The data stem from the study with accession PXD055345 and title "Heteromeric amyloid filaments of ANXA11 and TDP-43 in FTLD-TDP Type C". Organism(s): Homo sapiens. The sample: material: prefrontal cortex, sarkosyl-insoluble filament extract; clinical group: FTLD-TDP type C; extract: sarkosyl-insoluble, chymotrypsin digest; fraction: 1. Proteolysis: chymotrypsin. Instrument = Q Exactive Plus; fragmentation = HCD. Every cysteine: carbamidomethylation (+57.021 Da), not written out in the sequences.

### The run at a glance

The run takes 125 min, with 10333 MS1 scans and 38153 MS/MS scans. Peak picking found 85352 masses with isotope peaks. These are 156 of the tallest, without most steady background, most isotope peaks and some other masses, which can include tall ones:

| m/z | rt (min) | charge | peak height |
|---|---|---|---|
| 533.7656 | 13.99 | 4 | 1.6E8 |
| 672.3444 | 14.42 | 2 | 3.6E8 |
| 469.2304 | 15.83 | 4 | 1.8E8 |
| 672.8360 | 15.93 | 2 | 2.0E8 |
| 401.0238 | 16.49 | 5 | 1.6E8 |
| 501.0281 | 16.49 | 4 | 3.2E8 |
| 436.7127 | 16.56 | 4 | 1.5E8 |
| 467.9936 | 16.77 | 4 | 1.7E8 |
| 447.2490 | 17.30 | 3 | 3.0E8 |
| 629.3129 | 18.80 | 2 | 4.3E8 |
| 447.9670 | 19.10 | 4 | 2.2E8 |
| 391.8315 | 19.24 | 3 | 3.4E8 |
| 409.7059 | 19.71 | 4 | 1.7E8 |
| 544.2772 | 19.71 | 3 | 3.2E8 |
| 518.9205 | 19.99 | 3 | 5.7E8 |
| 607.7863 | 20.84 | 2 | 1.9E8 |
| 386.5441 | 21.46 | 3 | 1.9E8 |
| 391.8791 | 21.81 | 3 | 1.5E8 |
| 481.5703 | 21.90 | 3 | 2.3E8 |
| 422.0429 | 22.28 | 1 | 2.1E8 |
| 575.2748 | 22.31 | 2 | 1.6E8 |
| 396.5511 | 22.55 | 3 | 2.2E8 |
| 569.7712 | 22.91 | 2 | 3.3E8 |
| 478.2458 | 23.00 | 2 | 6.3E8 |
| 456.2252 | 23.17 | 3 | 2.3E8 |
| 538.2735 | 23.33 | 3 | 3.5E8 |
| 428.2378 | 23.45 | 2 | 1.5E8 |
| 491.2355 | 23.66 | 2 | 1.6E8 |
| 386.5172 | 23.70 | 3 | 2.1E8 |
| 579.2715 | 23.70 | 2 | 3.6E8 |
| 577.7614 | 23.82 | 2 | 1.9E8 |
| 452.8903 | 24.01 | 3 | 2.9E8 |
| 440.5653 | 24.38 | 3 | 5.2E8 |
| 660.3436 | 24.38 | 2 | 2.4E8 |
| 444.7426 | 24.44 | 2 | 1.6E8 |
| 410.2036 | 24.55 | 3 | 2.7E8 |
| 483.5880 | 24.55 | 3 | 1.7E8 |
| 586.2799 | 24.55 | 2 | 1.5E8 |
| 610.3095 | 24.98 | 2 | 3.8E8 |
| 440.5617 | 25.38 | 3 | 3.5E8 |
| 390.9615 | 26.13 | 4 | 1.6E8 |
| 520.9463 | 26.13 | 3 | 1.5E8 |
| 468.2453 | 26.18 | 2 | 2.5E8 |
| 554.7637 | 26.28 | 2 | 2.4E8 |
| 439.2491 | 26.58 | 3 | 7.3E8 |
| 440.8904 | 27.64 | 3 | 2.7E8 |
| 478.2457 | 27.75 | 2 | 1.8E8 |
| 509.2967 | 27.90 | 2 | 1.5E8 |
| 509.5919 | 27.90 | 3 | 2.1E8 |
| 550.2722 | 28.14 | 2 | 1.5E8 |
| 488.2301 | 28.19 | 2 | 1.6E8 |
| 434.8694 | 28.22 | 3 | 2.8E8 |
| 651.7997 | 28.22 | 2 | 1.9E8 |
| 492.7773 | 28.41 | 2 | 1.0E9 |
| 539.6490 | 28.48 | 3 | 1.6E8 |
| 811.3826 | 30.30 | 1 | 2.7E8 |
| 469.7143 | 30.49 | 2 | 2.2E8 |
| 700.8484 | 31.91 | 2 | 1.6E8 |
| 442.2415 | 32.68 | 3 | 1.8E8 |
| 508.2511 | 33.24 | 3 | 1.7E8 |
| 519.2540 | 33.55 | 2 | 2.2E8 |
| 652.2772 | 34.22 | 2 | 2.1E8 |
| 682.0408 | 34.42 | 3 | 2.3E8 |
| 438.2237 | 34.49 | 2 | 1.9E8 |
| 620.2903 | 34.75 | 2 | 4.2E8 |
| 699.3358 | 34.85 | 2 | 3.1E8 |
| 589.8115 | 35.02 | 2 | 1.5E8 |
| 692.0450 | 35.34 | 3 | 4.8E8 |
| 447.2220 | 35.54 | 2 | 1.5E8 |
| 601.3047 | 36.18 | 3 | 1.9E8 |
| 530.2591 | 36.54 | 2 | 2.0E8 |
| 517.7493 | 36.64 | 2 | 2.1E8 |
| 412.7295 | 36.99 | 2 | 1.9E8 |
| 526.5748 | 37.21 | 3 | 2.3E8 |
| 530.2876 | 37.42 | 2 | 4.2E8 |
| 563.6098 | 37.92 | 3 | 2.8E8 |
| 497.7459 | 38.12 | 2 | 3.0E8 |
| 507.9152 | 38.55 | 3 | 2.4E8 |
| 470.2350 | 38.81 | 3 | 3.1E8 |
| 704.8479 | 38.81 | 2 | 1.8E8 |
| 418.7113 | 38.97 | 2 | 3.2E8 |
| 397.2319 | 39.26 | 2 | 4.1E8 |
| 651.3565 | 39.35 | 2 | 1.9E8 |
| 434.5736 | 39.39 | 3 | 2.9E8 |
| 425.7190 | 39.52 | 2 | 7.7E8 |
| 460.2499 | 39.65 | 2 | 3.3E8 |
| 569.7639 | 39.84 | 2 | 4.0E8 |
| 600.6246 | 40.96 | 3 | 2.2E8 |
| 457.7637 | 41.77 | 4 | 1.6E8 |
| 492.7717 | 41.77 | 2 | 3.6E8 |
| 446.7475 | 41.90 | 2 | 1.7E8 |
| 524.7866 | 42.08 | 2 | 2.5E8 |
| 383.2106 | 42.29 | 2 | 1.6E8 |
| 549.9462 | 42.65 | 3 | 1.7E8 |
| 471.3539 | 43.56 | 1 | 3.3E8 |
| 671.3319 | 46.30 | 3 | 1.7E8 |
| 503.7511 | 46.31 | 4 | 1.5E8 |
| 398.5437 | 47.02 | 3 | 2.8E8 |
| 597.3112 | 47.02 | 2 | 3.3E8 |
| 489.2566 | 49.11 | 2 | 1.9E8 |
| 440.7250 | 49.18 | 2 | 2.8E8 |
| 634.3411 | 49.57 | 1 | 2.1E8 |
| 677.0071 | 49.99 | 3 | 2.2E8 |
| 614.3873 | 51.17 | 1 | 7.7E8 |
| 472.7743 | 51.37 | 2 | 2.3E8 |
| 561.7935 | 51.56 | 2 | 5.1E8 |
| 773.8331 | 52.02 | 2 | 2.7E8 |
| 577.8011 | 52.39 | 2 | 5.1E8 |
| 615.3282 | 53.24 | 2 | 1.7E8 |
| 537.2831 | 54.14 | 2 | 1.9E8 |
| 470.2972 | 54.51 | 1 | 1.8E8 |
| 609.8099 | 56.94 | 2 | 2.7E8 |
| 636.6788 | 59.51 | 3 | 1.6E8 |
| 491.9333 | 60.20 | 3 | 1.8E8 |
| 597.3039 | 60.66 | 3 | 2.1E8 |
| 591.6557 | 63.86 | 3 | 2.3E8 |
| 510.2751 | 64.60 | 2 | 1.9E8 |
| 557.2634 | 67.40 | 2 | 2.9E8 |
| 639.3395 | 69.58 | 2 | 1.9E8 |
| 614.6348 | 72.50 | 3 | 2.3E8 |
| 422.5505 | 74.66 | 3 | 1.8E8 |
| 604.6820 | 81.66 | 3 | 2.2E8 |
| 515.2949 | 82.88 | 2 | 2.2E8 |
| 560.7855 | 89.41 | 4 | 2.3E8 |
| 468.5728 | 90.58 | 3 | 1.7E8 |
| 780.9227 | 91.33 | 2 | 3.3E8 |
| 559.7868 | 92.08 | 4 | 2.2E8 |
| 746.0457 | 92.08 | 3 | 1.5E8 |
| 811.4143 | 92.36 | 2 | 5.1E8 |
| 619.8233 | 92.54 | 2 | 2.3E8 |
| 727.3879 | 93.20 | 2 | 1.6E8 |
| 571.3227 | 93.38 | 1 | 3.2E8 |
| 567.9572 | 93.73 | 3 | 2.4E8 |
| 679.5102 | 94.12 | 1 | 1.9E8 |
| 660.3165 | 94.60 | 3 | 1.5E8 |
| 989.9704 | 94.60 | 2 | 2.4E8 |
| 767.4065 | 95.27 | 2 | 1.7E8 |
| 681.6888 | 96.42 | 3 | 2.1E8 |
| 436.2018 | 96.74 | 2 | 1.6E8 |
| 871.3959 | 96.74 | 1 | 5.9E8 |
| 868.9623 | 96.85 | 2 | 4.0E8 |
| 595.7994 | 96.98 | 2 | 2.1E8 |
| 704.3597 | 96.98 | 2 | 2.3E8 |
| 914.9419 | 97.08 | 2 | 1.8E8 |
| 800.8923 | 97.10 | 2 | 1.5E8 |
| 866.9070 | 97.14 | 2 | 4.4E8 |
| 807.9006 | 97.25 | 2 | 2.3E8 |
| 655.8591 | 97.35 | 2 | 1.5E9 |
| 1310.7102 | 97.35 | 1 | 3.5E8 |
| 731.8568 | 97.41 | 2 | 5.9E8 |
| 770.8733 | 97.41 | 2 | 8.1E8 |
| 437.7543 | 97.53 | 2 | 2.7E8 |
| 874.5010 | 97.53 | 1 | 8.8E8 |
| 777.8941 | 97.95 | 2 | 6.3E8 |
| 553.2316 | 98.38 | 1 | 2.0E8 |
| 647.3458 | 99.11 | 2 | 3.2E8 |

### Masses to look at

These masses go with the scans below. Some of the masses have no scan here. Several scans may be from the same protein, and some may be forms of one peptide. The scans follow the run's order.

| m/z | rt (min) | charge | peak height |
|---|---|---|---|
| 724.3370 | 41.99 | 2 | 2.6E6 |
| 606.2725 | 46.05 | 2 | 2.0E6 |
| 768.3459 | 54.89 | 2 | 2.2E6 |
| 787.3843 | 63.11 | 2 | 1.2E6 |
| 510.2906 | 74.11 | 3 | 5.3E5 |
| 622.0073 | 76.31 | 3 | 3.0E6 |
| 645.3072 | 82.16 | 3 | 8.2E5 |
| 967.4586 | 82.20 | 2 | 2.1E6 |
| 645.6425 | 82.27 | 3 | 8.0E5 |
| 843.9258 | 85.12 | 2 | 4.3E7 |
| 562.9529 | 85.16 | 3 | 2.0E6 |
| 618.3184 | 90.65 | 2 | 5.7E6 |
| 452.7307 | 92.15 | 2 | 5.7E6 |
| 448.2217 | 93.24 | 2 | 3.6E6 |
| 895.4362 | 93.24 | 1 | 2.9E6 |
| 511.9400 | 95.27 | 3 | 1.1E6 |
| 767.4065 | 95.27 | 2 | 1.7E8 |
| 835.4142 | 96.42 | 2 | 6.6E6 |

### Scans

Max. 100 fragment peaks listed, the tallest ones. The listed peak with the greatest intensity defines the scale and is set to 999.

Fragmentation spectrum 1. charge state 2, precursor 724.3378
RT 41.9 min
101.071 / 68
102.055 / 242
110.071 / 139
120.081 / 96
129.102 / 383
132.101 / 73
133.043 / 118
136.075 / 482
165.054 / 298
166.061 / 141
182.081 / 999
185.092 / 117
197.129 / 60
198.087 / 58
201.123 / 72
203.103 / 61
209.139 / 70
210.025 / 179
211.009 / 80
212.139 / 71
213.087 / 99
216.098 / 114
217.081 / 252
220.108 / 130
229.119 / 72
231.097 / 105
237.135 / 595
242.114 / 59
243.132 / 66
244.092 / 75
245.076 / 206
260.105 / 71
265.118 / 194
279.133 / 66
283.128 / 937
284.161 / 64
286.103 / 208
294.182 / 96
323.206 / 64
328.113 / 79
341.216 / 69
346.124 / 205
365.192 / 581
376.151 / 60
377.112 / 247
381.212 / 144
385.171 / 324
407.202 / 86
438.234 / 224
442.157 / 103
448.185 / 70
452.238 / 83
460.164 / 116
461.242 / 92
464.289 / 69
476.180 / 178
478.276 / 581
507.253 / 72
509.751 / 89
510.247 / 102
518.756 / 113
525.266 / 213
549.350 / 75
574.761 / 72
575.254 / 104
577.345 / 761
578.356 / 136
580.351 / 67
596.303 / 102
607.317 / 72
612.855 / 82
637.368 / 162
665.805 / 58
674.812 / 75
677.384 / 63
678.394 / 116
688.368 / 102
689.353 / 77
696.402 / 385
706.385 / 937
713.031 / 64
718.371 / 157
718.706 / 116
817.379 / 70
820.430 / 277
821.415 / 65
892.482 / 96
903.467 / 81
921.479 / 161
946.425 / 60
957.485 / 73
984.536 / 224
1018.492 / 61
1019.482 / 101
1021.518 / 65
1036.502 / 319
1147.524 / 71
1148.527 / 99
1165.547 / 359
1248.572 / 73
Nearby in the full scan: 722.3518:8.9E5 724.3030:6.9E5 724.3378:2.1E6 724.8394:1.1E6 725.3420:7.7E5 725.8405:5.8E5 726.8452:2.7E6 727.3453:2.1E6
Putative peptide: VHQLVENTDETY
Estimated confidence: secure, 99%
From: Tubulin beta-4A chain (TUBB4A, P04350) (or a close relative)
Matched peaks:
  182.081 y1 +Y
  283.128 y2 +T
  237.135 b2 +VH
  365.192 b3 +Q
  478.276 b4 +L
  577.345 b5 +V
  706.385 b6 +E
  820.430 b7 +N
  921.479 b8 +T
  461.242 b8(2+)
  1036.502 b9 +D
  518.756 b9(2+)
  1165.547 b10 +E
  265.118 y2-H2O
  665.805 y11-H2O(2+)
  903.467 b8-H2O
  452.238 b8-H2O(2+)
  1018.492 b9-H2O
  1019.482 b9-NH3
  509.751 b9-H2O(2+)
  510.247 b9-NH3(2+)
  1148.527 b10-NH3
  574.761 b10-NH3(2+)
  209.139 a2
  549.350 a5
  678.394 a6
  198.087 int(NT-H2O)
  201.123 int(VE-CO)
  203.103 int(ET-CO)
  213.087 int(ET-H2O)
  216.098 int(NT)
  217.081 int(TD)
  229.119 int(VE)
  231.097 int(ET)
  244.092 int(EN)
  245.076 int(DE)
  328.113 int(TDE-H2O)
  341.216 int(QLV)
  346.124 int(TDE)
  460.164 int(ENTD)
  101.071 imm Q
  102.055 imm E
  110.071 imm H
  136.075 imm Y

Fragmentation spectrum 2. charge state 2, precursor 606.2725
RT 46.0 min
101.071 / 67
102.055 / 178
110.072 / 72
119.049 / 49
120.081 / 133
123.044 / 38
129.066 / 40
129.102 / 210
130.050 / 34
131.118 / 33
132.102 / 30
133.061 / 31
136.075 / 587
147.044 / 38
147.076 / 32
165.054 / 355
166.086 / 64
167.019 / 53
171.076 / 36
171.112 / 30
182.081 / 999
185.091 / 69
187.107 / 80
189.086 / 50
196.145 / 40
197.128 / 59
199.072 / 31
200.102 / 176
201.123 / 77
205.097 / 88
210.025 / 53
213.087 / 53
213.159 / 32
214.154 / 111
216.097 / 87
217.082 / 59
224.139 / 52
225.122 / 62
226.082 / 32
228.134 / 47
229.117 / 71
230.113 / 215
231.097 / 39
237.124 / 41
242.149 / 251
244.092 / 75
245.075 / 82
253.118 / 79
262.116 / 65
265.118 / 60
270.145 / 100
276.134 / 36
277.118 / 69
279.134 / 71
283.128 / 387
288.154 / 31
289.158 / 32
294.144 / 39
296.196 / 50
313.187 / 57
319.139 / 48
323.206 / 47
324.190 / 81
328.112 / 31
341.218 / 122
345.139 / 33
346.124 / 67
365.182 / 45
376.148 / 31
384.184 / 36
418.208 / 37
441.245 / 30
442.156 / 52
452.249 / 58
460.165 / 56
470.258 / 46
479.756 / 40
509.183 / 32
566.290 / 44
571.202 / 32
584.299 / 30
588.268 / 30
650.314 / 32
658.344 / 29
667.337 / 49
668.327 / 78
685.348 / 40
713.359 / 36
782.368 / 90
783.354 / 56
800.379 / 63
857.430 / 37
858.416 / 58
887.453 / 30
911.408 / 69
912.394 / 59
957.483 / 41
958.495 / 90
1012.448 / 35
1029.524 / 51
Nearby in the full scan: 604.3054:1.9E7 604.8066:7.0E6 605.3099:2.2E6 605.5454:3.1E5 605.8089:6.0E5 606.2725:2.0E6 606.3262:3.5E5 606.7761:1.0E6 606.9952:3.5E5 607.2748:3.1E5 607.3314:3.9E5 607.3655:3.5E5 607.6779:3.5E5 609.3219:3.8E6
Relative to scan 1, this peptide measures about 236.13 Da lighter. Shared peaks include that scan's y1 and y2. Shifted by that mass: scan 1's b4 to 242.149 (b2 here), b5 to 341.218 (b3 here), b6 to 470.258 (b4 here), b7 to 584.299 (b5 here), b8 to 685.348 (b6 here).
Putative peptide: QLVENTDETY
Estimated confidence: secure, 99%
From: Tubulin beta-4A chain (TUBB4A, P04350) (or a close relative)
Matched peaks:
  182.081 y1 +Y
  283.128 y2 +T
  242.149 b2 +QL
  341.218 b3 +V
  470.258 b4 +E
  584.299 b5 +N
  685.348 b6 +T
  800.379 b7 +D
  265.118 y2-H2O
  509.183 y4-H2O
  224.139 b2-H2O
  225.122 b2-NH3
  323.206 b3-H2O
  324.190 b3-NH3
  452.249 b4-H2O
  566.290 b5-H2O
  667.337 b6-H2O
  668.327 b6-NH3
  782.368 b7-H2O
  783.354 b7-NH3
  911.408 b8-H2O
  912.394 b8-NH3
  1012.448 b9-H2O
  101.071 a1
  214.154 a2
  189.086 int(TD-CO)
  199.072 int(TD-H2O)
  201.123 int(VE-CO)
  213.087 int(ET-H2O)
  213.159 int(LV)
  216.097 int(NT)
  217.082 int(TD)
  226.082 int(EN-H2O)
  229.117 int(VE)
  231.097 int(ET)
  244.092 int(EN)
  245.075 int(DE)
  328.112 int(TDE-H2O)
  345.139 int(ENT)
  346.124 int(TDE)
  460.165 int(ENTD)
  102.055 imm E
  136.075 imm Y

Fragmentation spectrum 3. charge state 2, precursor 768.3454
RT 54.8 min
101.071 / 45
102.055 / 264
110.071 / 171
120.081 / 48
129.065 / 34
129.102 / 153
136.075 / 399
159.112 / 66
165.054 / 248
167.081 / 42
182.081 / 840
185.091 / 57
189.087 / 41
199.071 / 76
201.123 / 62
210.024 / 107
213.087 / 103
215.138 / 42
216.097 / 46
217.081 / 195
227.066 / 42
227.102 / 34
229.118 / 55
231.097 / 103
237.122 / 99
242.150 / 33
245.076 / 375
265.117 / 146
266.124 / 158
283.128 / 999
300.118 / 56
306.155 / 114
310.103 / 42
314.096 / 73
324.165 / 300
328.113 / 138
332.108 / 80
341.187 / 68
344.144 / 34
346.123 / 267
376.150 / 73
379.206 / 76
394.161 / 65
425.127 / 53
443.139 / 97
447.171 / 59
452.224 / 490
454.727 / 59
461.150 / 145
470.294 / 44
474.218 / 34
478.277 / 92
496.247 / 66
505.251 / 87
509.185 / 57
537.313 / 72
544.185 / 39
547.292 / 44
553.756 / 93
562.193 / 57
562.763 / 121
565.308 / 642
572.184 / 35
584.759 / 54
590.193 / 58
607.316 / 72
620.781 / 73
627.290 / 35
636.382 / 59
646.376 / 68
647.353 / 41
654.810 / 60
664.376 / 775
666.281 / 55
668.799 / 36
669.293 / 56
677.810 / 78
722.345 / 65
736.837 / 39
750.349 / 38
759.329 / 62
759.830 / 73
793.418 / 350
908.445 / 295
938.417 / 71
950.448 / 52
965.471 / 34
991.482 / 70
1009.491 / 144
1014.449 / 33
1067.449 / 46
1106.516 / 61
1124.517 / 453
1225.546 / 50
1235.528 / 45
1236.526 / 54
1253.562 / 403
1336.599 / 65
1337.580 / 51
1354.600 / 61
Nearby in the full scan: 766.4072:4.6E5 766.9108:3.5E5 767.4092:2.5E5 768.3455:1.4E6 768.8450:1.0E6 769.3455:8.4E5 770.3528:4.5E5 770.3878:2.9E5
Relative to scan 1, this peptide measures about 88.02 Da heavier. Recurring here: that scan's y1 and y2. Shifted by that mass, divided by the ion's charge: that scan's b7 to 908.445 (b8 here), b8 to 1009.491 (b9 here), b8(2+) to 505.251 (b9(2+) here), b9 to 1124.517 (b10 here), b9(2+) to 562.763 (b10(2+) here).
Putative peptide: SVHQLVEN[Deamidated]TDETY
Estimated confidence: secure, 99%
From: Tubulin beta-4A chain (TUBB4A, P04350) (or a close relative)
Matched peaks:
  182.081 y1 +Y
  283.128 y2 +T
  324.165 b3 +SVH
  452.224 b4 +Q
  565.308 b5 +L
  664.376 b6 +V
  793.418 b7 +E
  908.445 b8 +N[Deamidated]
  454.727 b8(2+)
  1009.491 b9 +T
  505.251 b9(2+)
  1124.517 b10 +D
  562.763 b10(2+)
  1253.562 b11 +E
  627.290 b11(2+)
  1354.600 b12 +T
  677.810 b12(2+)
  265.117 y2-H2O
  394.161 y3-H2O
  509.185 y4-H2O
  306.155 b3-H2O
  547.292 b5-H2O
  647.353 b6-NH3
  991.482 b9-H2O
  496.247 b9-H2O(2+)
  1106.516 b10-H2O
  553.756 b10-H2O(2+)
  1236.526 b11-NH3
  1336.599 b12-H2O
  1337.580 b12-NH3
  668.799 b12-H2O(2+)
  669.293 b12-NH3(2+)
  159.112 a2
  537.313 a5
  636.382 a6
  759.830 parent-NH3(2+)
  189.087 int(N[Deamidated]T-CO)
  199.071 int(N[Deamidated]T-H2O)
  201.123 int(VE-CO)
  213.087 int(ET-H2O)
  217.081 int(N[Deamidated]T)
  227.066 int(EN[Deamidated]-H2O)
  229.118 int(VE)
  231.097 int(ET)
  242.150 int(QL)
  245.076 int(EN[Deamidated])
  266.124 int(HQ)
  314.096 int(N[Deamidated]TD-H2O)
  328.113 int(EN[Deamidated]T-H2O)
  332.108 int(N[Deamidated]TD)
  344.144 int(VEN[Deamidated])
  346.123 int(EN[Deamidated]T)
  379.206 int(HQL)
  447.171 int(TDET)
  461.150 int(EN[Deamidated]TD)
  478.277 int(VHQL)
  101.071 imm Q
  102.055 imm E
  110.071 imm H
  136.075 imm Y

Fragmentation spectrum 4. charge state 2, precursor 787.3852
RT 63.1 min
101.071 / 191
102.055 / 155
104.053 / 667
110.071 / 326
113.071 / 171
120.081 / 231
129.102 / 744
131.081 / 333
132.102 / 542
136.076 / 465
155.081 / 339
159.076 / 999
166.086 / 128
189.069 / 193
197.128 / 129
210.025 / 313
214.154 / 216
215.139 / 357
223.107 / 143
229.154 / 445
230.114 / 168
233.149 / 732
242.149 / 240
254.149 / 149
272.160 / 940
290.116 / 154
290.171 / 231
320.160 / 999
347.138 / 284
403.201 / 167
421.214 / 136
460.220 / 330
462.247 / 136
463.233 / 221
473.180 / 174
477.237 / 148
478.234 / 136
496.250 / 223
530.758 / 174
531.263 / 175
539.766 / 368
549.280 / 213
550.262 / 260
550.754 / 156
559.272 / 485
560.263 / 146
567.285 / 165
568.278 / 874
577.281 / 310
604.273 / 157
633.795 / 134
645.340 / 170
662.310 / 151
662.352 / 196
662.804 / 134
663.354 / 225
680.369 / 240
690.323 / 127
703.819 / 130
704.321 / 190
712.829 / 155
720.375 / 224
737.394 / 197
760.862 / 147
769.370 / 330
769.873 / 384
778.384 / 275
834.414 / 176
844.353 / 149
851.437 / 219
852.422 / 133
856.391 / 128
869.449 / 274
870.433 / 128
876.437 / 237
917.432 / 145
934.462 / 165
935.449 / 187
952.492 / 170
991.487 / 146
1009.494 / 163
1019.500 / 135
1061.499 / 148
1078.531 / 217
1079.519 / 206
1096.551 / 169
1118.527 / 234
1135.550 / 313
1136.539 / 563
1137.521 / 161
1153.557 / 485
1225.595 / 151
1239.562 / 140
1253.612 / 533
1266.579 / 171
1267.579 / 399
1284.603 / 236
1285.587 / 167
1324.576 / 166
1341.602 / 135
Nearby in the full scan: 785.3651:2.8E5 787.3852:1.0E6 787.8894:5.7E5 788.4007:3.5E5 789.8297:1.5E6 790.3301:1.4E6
Putative peptide: QLTHSLGGGTGSGMGTL
Estimated confidence: secure, 99%
From: Tubulin beta-4A chain (TUBB4A, P04350) (or a close relative)
Matched peaks:
  132.102 y1 +L
  233.149 y2 +T
  290.171 y3 +G
  421.214 y4 +M
  478.234 y5 +G
  242.149 b2 +QL
  567.285 b5 +THS
  680.369 b6 +L
  737.394 b7 +G
  851.437 b9 +GG
  952.492 b10 +T
  1009.494 b11 +G
  1096.551 b12 +S
  1153.557 b13 +G
  577.281 b13(2+)
  1284.603 b14 +M
  1341.602 b15 +G
  215.139 y2-H2O
  272.160 y3-H2O
  403.201 y4-H2O
  460.220 y5-H2O
  604.273 y7-H2O
  462.247 b4-H2O
  463.233 b4-NH3
  549.280 b5-H2O
  550.262 b5-NH3
  662.352 b6-H2O
  663.354 b6-NH3
  720.375 b7-NH3
  834.414 b9-NH3
  934.462 b10-H2O
  935.449 b10-NH3
  991.487 b11-H2O
  496.250 b11-H2O(2+)
  1078.531 b12-H2O
  1079.519 b12-NH3
  539.766 b12-H2O(2+)
  1135.550 b13-H2O
  1136.539 b13-NH3
  568.278 b13-H2O(2+)
  1266.579 b14-H2O
  1267.579 b14-NH3
  633.795 b14-H2O(2+)
  1324.576 b15-NH3
  662.310 b15-H2O(2+)
  662.804 b15-NH3(2+)
  712.829 b16-H2O(2+)
  101.071 a1
  214.154 a2
  778.384 parent-H2O(2+)
  131.081 int(GT-CO)
  159.076 int(GT)
  189.069 int(GM)
  290.116 int(MGT)
  347.138 int(GMGT)
  104.053 imm M
  110.071 imm H

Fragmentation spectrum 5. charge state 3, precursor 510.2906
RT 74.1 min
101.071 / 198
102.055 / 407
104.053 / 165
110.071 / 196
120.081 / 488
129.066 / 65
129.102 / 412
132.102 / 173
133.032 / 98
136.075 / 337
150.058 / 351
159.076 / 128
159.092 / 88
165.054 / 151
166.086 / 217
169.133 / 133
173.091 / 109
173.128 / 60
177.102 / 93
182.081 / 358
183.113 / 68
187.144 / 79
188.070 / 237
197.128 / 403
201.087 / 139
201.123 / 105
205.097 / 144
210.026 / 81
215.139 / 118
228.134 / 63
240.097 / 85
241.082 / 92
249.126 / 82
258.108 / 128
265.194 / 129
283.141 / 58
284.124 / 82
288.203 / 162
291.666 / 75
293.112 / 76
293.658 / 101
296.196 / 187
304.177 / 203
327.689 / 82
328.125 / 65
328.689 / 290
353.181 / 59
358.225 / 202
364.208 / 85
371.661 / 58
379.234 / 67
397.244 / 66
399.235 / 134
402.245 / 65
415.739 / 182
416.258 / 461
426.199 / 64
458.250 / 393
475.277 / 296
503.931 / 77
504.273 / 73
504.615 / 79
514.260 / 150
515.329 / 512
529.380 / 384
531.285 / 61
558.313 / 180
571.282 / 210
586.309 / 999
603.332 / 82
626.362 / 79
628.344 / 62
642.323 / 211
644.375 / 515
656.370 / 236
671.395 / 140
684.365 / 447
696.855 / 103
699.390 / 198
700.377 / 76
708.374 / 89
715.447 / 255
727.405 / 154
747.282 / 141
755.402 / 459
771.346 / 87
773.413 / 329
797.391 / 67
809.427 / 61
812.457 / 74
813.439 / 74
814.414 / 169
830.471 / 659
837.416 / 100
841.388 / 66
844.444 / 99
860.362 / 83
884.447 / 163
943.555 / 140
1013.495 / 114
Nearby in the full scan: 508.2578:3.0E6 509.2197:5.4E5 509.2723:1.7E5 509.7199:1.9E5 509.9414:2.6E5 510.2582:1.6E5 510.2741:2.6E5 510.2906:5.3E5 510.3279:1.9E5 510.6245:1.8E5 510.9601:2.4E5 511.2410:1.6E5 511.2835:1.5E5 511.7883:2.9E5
Putative peptide: RFPGQLN[Deamidated]ADLRKL
Estimated confidence: secure, 99%
From: Tubulin beta-4A chain (TUBB4A, P04350) (or a close relative)
Matched peaks:
  132.102 y1 +L
  529.380 y4 +LRK
  265.194 y4(2+)
  715.447 y6 +AD
  358.225 y6(2+)
  830.471 y7 +N[Deamidated]
  415.739 y7(2+)
  943.555 y8 +L
  304.177 b2 +RF
  458.250 b4 +PG
  586.309 b5 +Q
  293.658 b5(2+)
  699.390 b6 +L
  814.414 b7 +N[Deamidated]
  812.457 y7-H2O
  813.439 y7-NH3
  797.391 b7-NH3
  558.313 a5
  671.395 a6
  504.615 parent-NH3(3+)
  283.141 int(PGQ)
  101.071 imm Q
  120.081 imm F

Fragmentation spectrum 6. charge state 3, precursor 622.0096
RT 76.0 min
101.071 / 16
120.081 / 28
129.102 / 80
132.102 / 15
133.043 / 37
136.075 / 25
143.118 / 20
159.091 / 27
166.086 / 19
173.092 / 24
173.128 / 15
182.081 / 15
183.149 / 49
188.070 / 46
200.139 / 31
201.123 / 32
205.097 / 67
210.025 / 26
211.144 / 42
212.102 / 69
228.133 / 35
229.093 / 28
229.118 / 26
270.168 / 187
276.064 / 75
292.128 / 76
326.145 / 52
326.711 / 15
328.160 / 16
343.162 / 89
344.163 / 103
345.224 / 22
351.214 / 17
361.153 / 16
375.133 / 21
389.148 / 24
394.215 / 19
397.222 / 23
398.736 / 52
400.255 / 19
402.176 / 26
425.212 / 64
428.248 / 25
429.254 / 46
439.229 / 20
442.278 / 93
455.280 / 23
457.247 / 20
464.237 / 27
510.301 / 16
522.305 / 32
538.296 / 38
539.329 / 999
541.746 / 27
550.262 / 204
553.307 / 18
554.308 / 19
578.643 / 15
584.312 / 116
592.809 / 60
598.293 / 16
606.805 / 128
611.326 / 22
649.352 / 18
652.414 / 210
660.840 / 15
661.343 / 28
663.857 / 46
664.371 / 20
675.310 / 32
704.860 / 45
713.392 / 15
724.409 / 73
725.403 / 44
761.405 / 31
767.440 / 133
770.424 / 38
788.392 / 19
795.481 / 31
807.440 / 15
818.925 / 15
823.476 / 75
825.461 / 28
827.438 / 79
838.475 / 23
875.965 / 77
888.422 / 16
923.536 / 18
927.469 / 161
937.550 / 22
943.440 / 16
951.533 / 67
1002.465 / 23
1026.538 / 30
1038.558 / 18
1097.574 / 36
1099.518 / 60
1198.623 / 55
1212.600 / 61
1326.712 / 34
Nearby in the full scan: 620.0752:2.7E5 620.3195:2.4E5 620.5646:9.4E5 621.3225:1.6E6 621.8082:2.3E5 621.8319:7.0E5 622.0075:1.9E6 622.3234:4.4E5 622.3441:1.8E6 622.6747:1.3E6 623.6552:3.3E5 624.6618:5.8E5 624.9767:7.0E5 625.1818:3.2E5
Putative peptide: IPNNVKTAVCDIPPRGL
Estimated confidence: favoured, 70%
Also possible: LPNNVKTAVCDIPPRGL - outside chance, 30%
The sequence fits with Ile and with Leu.
From: Tubulin beta-4A chain (TUBB4A, P04350) (or a close relative)
Matched peaks (top candidate):
  132.102 y1 +L
  345.224 y3 +RG
  442.278 y4 +P
  539.329 y5 +P
  270.168 y5(2+)
  652.414 y6 +I
  326.711 y6(2+)
  927.469 y8 +CD
  464.237 y8(2+)
  1026.538 y9 +V
  1198.623 y11 +TA
  1326.712 y12 +K
  663.857 y12(2+)
  713.392 y13(2+) +V
  770.424 y14(2+) +N
  827.438 y15(2+) +N
  875.965 y16(2+) +P
  584.312 y16(3+)
  211.144 b2 +IP
  439.229 b4 +NN
  538.296 b5 +V
  767.440 b7 +KT
  838.475 b8 +A
  937.550 b9 +V
  1097.574 b10 +C
  1212.600 b11 +D
  606.805 b11(2+)
  522.305 y5-NH3
  761.405 y14-H2O(2+)
  818.925 y15-NH3(2+)
  598.293 b11-NH3(2+)
  183.149 a2
  510.301 a5
  173.092 int(TA)
  201.123 int(DI-CO)
  212.102 int(PN)
  229.093 int(NN)
  229.118 int(DI)
  276.064 int(CD)
  326.145 int(PNN)
  328.160 int(NNV)
  351.214 int(PPR)
  375.133 int(VCD)
  389.148 int(CDI)
  400.255 int(VKTA)
  425.212 int(PNNV)
  553.307 int(PNNVK)
  133.043 imm C(cam)

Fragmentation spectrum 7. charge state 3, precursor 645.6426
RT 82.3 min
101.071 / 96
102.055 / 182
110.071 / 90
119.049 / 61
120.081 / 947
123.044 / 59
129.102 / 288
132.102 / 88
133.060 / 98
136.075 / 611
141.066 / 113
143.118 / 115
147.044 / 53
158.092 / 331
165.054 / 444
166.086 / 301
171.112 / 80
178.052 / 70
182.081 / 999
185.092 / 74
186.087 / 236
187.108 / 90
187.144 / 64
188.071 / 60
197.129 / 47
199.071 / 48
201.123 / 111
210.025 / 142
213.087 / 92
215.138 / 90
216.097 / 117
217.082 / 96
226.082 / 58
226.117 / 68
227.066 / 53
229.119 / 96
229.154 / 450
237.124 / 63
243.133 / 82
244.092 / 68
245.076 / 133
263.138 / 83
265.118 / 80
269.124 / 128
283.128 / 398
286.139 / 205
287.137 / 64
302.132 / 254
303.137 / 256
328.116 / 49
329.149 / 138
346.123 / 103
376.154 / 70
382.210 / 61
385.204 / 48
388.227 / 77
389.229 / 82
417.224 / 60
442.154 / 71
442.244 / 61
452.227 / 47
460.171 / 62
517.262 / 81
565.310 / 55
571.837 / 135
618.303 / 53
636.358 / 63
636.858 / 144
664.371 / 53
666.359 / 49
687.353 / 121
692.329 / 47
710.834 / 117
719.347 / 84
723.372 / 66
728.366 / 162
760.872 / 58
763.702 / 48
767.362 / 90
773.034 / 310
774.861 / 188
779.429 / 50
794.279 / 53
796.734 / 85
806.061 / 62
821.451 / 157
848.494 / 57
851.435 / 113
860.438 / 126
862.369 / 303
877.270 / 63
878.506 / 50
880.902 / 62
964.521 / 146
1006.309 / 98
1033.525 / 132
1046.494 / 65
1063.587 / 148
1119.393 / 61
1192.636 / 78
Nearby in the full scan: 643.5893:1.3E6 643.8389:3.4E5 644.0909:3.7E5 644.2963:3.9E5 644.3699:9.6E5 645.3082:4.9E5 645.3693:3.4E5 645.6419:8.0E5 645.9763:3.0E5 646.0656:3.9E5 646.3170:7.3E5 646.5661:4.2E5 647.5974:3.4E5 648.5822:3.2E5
Putative peptide: NATLSVHQLVENTDETY via the M+1 peak
Estimated confidence: secure, 98%
From: Tubulin beta-4A chain (TUBB4A, P04350) (or a close relative)
Matched peaks:
  182.081 y1 +Y
  283.128 y2 +T
  186.087 b2 +NA
  287.137 b3 +T
  723.372 b7
  851.435 b8 +Q
  964.521 b9 +L
  1063.587 b10 +V
  1192.636 b11 +E
  265.118 y2-H2O
  269.124 b3-H2O
  382.210 b4-H2O
  158.092 a2
  328.116 int(TDE-H2O)
  346.123 int(TDE)
  452.227 int(SVHQ)
  101.071 imm Q
  102.055 imm E
  110.071 imm H
  136.075 imm Y

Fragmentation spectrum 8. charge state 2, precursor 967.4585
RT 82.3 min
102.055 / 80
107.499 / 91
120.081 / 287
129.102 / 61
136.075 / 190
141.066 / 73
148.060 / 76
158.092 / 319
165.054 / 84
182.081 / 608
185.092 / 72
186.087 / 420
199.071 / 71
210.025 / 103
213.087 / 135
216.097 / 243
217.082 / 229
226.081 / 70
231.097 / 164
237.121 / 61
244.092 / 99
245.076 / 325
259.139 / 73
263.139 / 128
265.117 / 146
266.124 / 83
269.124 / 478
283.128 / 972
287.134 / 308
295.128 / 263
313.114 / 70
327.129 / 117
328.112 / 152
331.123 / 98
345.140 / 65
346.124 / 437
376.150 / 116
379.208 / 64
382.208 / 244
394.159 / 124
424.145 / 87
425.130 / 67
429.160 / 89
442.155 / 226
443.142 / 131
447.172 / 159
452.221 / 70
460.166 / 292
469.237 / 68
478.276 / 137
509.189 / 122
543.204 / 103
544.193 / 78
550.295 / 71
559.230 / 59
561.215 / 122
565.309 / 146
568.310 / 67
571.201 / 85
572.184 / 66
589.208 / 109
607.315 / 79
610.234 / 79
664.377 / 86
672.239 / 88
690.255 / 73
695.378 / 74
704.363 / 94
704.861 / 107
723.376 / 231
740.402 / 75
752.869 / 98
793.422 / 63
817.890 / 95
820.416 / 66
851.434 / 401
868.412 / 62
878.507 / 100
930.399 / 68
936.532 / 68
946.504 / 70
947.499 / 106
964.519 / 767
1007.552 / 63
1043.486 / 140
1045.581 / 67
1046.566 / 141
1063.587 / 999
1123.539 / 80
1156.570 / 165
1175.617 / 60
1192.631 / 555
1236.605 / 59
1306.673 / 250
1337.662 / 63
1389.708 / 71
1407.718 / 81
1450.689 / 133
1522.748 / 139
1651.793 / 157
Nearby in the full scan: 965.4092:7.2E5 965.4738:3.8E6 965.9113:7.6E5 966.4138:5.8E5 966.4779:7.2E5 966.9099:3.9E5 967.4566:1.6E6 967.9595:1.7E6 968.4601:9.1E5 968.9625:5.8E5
Compared with scan 1, this peptide measures about 486.24 Da heavier. Recurring here: that scan's y1 and y2. Shifted by that mass: that scan's b2 to 723.376 (b7 here), b3 to 851.434 (b8 here), b4 to 964.519 (b9 here), b5 to 1063.587 (b10 here), b6 to 1192.631 (b11 here).
Putative peptide: NATLSVHQLVENTDETY
Estimated confidence: secure, 99%
From: Tubulin beta-4A chain (TUBB4A, P04350) (or a close relative)
Matched peaks:
  182.081 y1 +Y
  283.128 y2 +T
  186.087 b2 +NA
  287.134 b3 +T
  723.376 b7
  851.434 b8 +Q
  964.519 b9 +L
  1063.587 b10 +V
  1192.631 b11 +E
  1306.673 b12 +N
  1407.718 b13 +T
  704.363 b13(2+)
  1522.748 b14 +D
  1651.793 b15 +E
  265.117 y2-H2O
  394.159 y3-H2O
  509.189 y4-H2O
  610.234 y5-H2O
  269.124 b3-H2O
  382.208 b4-H2O
  469.237 b5-H2O
  568.310 b6-H2O
  946.504 b9-H2O
  947.499 b9-NH3
  1045.581 b10-H2O
  1046.566 b10-NH3
  1389.708 b13-H2O
  752.869 b14-H2O(2+)
  817.890 b15-NH3(2+)
  868.412 b16-NH3(2+)
  158.092 a2
  259.139 a3
  695.378 a7
  199.071 int(TD-H2O)
  213.087 int(ET-H2O)
  216.097 int(NT)
  217.082 int(TD)
  226.081 int(EN-H2O)
  231.097 int(ET)
  244.092 int(EN)
  245.076 int(DE)
  266.124 int(HQ)
  313.114 int(NTD-H2O)
  327.129 int(ENT-H2O)
  328.112 int(TDE-H2O)
  331.123 int(NTD)
  345.140 int(ENT)
  346.124 int(TDE)
  379.208 int(HQL)
  447.172 int(TDET)
  452.221 int(SVHQ)
  460.166 int(ENTD)
  478.276 int(VHQL)
  102.055 imm E
  136.075 imm Y
  704.861 b13(2+) M+1

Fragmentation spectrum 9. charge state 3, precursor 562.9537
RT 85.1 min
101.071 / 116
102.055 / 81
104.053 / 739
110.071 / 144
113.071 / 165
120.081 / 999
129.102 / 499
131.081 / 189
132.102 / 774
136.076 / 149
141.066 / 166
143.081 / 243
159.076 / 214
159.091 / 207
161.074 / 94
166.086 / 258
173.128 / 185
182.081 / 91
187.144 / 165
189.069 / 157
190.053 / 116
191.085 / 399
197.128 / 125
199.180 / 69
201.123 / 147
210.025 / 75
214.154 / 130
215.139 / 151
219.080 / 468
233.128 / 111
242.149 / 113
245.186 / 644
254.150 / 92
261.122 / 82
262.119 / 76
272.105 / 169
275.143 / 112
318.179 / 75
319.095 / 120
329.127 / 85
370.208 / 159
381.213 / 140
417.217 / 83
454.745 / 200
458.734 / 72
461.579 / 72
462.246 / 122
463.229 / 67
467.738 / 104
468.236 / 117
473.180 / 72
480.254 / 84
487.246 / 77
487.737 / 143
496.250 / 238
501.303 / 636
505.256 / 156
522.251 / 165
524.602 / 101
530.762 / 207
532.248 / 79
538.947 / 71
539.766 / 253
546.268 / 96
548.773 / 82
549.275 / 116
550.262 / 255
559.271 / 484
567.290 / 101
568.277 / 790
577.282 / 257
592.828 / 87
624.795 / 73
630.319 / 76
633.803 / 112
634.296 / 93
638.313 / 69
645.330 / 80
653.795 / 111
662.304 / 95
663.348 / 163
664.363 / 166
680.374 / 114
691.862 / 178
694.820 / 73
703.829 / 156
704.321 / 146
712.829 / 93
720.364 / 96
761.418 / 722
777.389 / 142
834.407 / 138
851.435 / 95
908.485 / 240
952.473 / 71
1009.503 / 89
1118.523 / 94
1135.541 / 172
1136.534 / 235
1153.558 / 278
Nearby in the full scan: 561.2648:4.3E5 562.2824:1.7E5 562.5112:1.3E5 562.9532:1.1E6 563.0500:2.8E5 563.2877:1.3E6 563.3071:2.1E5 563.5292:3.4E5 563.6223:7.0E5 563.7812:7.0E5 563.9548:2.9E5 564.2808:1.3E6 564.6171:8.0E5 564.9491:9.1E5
Compared with scan 4, this peptide measures about 113.08 Da heavier. The peaks in common include scan 4's b2, b5, b6, b9, b11, b13, b13(2+) and y1.
Putative peptide: QLTHSLGGGTGSGMGTLL
Estimated confidence: secure, 99%
From: Tubulin beta-4A chain (TUBB4A, P04350) (or a close relative)
Matched peaks:
  132.102 y1 +L
  245.186 y2 +L
  242.149 b2 +QL
  480.254 b4 +TH
  567.290 b5 +S
  680.374 b6 +L
  851.435 b9 +GGG
  1009.503 b11 +TG
  505.256 b11(2+)
  548.773 b12(2+) +S
  1153.558 b13 +G
  577.282 b13(2+)
  462.246 b4-H2O
  463.229 b4-NH3
  549.275 b5-H2O
  550.262 b5-NH3
  275.143 b5-H2O(2+)
  663.348 b6-NH3
  720.364 b7-NH3
  777.389 b8-NH3
  834.407 b9-NH3
  417.217 b9-H2O(2+)
  467.738 b10-H2O(2+)
  468.236 b10-NH3(2+)
  496.250 b11-H2O(2+)
  539.766 b12-H2O(2+)
  1135.541 b13-H2O
  1136.534 b13-NH3
  568.277 b13-H2O(2+)
  633.803 b14-H2O(2+)
  634.296 b14-NH3(2+)
  662.304 b15-H2O(2+)
  712.829 b16-H2O(2+)
  101.071 a1
  214.154 a2
  131.081 int(GT-CO)
  141.066 int(GT-H2O)
  159.076 int(GT)
  161.074 int(GM-CO)
  173.128 int(SL-CO)
  187.144 int(LT-CO)
  189.069 int(GM)
  197.128 int(LT-H2O)
  201.123 int(SL)
  215.139 int(LT)
  104.053 imm M
  110.071 imm H

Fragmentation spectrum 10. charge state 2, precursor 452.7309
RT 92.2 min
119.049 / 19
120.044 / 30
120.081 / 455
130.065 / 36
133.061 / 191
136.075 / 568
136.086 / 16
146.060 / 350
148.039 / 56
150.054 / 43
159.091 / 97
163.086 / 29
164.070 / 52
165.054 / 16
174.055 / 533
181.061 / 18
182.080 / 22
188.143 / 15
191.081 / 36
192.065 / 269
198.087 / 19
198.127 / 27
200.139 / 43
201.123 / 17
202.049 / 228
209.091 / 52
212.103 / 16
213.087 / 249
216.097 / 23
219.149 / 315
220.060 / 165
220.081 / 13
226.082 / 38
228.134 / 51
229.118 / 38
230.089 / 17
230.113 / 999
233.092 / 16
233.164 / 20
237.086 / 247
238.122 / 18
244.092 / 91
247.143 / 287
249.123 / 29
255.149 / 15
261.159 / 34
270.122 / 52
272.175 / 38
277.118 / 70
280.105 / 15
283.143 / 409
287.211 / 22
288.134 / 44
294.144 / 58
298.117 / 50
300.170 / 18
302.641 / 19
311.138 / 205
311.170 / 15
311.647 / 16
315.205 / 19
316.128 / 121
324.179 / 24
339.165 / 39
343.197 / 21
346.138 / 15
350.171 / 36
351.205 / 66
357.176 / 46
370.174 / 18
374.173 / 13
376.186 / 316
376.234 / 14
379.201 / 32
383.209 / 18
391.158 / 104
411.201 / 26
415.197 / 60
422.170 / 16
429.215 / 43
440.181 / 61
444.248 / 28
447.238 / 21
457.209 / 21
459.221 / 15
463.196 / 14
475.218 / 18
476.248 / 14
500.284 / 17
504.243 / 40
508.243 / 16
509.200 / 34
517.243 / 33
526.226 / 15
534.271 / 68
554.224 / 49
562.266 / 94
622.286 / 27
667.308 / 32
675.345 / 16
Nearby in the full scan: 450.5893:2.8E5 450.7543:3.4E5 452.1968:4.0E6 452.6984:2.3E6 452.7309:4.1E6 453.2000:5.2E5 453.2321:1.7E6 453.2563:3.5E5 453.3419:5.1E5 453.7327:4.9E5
Putative peptide: FVEWIPN
Estimated confidence: secure, 98%
From: Tubulin beta-4A chain (TUBB4A, P04350) (or a close relative)
Matched peaks:
  133.061 y1 +N
  230.113 y2 +P
  343.197 y3 +I
  247.143 b2 +FV
  376.186 b3 +E
  562.266 b4 +W
  675.345 b5 +I
  212.103 y2-H2O
  213.087 y2-NH3
  219.149 a2
  534.271 a4
  411.201 int(EWI-H2O)
  415.197 int(VEW)
  429.215 int(EWI)
  120.081 imm F
  159.091 imm W

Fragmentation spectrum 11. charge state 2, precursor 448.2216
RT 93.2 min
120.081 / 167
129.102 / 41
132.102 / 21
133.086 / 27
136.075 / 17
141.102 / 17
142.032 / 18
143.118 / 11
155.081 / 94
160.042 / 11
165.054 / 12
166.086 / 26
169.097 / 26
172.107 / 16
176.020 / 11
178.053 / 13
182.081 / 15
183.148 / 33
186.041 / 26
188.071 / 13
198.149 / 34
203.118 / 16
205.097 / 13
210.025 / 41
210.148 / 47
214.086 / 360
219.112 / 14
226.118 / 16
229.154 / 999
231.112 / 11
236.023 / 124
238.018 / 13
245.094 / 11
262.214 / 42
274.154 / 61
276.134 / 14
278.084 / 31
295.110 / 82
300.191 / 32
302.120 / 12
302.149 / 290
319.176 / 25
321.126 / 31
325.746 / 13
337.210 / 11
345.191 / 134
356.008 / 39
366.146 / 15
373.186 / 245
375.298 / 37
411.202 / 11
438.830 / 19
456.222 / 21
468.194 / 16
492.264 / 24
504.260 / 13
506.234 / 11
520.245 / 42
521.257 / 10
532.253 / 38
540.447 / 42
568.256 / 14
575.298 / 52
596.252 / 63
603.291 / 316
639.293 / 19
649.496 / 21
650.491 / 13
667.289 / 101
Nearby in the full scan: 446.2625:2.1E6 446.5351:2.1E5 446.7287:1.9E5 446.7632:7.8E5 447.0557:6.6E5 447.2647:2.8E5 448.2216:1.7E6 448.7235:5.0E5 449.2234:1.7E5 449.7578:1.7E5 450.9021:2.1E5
Putative peptide: FM[Oxidation]PGFAPL
Estimated confidence: probable, 95%
From: Tubulin beta-4A chain (TUBB4A, P04350) (or a close relative)
Matched peaks:
  132.102 y1 +L
  229.154 y2 +P
  300.191 y3 +A
  295.110 b2 +FM[Oxidation]
  596.252 b5 +PGF
  667.289 b6 +A
  231.112 b2-CH4SO
  532.253 b5-CH4SO
  603.291 b6-CH4SO
  568.256 a5
  639.293 a6
  276.134 int(GFA)
  302.149 int(PGF)
  373.186 int(PGFA)
  120.081 imm F

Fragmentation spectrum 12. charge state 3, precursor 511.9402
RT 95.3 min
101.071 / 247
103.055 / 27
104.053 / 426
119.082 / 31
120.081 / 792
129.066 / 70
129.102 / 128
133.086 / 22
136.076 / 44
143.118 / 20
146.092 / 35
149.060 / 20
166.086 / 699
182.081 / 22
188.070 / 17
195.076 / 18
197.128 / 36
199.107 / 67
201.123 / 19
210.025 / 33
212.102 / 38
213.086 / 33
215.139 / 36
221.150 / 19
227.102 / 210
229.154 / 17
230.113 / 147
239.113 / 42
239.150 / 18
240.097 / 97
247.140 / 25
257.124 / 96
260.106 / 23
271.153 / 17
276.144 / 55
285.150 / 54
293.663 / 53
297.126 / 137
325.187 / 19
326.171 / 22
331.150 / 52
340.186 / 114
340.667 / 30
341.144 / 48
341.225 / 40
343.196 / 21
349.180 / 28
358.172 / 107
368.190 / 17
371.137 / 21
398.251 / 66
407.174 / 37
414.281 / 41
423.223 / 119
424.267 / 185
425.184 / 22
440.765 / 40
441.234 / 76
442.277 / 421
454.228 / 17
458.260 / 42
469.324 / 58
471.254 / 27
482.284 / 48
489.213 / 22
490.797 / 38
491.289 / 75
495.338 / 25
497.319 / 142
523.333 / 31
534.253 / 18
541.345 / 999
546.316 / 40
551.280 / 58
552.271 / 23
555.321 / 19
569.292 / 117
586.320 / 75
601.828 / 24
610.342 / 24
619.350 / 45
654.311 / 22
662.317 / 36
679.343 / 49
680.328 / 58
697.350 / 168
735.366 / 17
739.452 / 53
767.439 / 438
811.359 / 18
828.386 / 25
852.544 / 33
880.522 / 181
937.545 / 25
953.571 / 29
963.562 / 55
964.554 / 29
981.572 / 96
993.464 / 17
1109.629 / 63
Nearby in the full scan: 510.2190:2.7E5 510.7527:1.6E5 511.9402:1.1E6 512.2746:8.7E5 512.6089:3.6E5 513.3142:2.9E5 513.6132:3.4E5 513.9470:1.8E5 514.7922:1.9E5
Putative peptide: RALTVPELTQQMF
Estimated confidence: secure, 99%
From: Tubulin beta-4A chain (TUBB4A, P04350) (or a close relative)
Matched peaks:
  166.086 y1 +F
  297.126 y2 +M
  425.184 y3 +Q
  993.464 y8
  341.225 b3 +RAL
  442.277 b4 +T
  541.345 b5 +V
  767.439 b7 +PE
  880.522 b8 +L
  440.765 b8(2+)
  981.572 b9 +T
  491.289 b9(2+)
  1109.629 b10 +Q
  555.321 b10(2+)
  619.350 b11(2+) +Q
  407.174 y3-H2O
  424.267 b4-H2O
  523.333 b5-H2O
  963.562 b9-H2O
  482.284 b9-H2O(2+)
  546.316 b10-H2O(2+)
  610.342 b11-H2O(2+)
  414.281 a4
  953.571 a9
  197.128 int(VP)
  199.107 int(PE-CO)
  201.123 int(TV)
  212.102 int(TQ-H2O)
  215.139 int(LT)
  227.102 int(PE)
  230.113 int(TQ)
  257.124 int(QQ)
  260.106 int(QM)
  325.187 int(LTQ-H2O)
  326.171 int(VPE)
  340.186 int(PEL)
  343.196 int(LTQ)
  358.172 int(TQQ)
  441.234 int(PELT)
  471.254 int(LTQQ)
  489.213 int(TQQM)
  569.292 int(PELTQ)
  697.350 int(PELTQQ)
  101.071 imm Q
  104.053 imm M
  120.081 imm F

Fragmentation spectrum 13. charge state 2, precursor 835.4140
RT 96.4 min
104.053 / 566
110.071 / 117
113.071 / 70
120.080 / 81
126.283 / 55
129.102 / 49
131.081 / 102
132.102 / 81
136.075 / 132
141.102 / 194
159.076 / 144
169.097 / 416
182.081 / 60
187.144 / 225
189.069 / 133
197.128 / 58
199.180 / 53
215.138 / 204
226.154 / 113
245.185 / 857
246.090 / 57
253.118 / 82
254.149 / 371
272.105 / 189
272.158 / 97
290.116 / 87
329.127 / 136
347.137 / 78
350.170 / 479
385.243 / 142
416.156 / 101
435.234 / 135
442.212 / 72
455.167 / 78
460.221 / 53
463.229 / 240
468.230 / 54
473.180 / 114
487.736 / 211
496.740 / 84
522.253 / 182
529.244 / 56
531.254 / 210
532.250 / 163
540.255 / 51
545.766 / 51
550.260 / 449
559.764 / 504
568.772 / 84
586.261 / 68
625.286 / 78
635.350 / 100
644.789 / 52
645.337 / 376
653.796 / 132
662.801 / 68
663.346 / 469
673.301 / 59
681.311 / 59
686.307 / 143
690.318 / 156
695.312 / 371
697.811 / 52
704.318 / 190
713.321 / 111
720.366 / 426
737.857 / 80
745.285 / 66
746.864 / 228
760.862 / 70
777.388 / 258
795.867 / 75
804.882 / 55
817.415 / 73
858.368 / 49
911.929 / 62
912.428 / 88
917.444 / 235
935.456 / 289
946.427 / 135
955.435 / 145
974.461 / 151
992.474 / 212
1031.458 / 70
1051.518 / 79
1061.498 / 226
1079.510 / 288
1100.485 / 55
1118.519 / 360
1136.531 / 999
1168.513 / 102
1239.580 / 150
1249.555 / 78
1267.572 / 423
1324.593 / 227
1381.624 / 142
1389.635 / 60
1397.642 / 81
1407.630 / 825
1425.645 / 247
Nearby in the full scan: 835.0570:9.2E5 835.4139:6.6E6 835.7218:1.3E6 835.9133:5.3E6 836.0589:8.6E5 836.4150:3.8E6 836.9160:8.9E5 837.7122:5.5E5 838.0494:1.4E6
Against scan 9, this peptide measures about 17.03 Da lighter. The peaks in common include scan 9's y1 and y2. Shifted by that mass, divided by the ion's charge: that scan's b4 to 463.229, b5 to 550.260, b6 to 663.346, b11 to 992.474, b11(2+) to 496.740.
Putative peptide: [Gln->pyro-Glu]-QLTHSLGGGTGSGMGTLL
Estimated confidence: secure, 99%
From: Tubulin beta-4A chain (TUBB4A, P04350) (or a close relative)
Matched peaks:
  132.102 y1 +L
  245.185 y2 +L
  463.229 b4
  550.260 b5 +S
  663.346 b6 +L
  720.366 b7 +G
  777.388 b8 +G
  935.456 b10 +GT
  468.230 b10(2+)
  992.474 b11 +G
  496.740 b11(2+)
  1079.510 b12 +S
  540.255 b12(2+)
  1136.531 b13 +G
  568.772 b13(2+)
  1267.572 b14 +M
  1324.593 b15 +G
  662.801 b15(2+)
  1425.645 b16 +T
  713.321 b16(2+)
  385.243 y4-H2O
  532.250 b5-H2O
  645.337 b6-H2O
  917.444 b10-H2O
  974.461 b11-H2O
  487.736 b11-H2O(2+)
  1061.498 b12-H2O
  531.254 b12-H2O(2+)
  1118.519 b13-H2O
  559.764 b13-H2O(2+)
  1249.555 b14-H2O
  625.286 b14-H2O(2+)
  653.796 b15-H2O(2+)
  1407.630 b16-H2O
  704.318 b16-H2O(2+)
  760.862 b17-H2O(2+)
  197.128 a2
  435.234 a4
  635.350 a6
  1051.518 a12
  1239.580 a14
  1397.642 a16
  131.081 int(GT-CO)
  159.076 int(GT)
  187.144 int(LT-CO)
  189.069 int(GM)
  215.138 int(LT)
  246.090 int(GMG)
  254.149 int(GTL-H2O)
  272.105 int(MGT-H2O)
  272.158 int(GTL)
  290.116 int(MGT)
  347.137 int(GMGT)
  104.053 imm M
  110.071 imm H

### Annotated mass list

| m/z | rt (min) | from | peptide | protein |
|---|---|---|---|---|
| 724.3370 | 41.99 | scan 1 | VHQLVENTDETY | TUBB4A (or a close relative) |
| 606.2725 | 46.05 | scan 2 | QLVENTDETY | TUBB4A (or a close relative) |
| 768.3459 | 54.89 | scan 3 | SVHQLVEN[Deamidated]TDETY | TUBB4A (or a close relative) |
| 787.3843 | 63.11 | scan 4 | QLTHSLGGGTGSGMGTL | TUBB4A (or a close relative) |
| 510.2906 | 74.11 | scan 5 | RFPGQLN[Deamidated]ADLRKL | TUBB4A (or a close relative) |
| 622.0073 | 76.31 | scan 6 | IPNNVKTAVCDIPPRGL (I or L uncertain) | TUBB4A (or a close relative) |
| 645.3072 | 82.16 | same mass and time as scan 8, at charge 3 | NATLSVHQLVENTDETY | TUBB4A (or a close relative) |
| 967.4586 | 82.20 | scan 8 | NATLSVHQLVENTDETY | TUBB4A (or a close relative) |
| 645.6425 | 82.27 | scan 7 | NATLSVHQLVENTDETY via the M+1 peak | TUBB4A (or a close relative) |
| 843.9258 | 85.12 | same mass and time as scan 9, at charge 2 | QLTHSLGGGTGSGMGTLL | TUBB4A (or a close relative) |
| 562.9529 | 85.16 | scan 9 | QLTHSLGGGTGSGMGTLL | TUBB4A (or a close relative) |
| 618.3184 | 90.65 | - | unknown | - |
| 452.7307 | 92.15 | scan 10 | FVEWIPN | TUBB4A (or a close relative) |
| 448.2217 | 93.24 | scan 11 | FM[Oxidation]PGFAPL | TUBB4A (or a close relative) |
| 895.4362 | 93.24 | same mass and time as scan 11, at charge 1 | FM[Oxidation]PGFAPL | TUBB4A (or a close relative) |
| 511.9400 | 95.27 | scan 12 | RALTVPELTQQMF | TUBB4A (or a close relative) |
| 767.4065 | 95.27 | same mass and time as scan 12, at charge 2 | RALTVPELTQQMF | TUBB4A (or a close relative) |
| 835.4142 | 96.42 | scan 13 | [Gln->pyro-Glu]-QLTHSLGGGTGSGMGTLL | TUBB4A (or a close relative) |

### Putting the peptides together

- Scans 1, 2, 3, 4, 5, 6, 7, 8, 9, 10, 11, 12 and 13: 11 peptides of Tubulin beta-4A chain (TUBB4A, P04350). These scans cover residues 134-151, 184-200, 241-253, 266-273, 282-294 and 341-361 of its 444 residues. Each could also come from a close relative.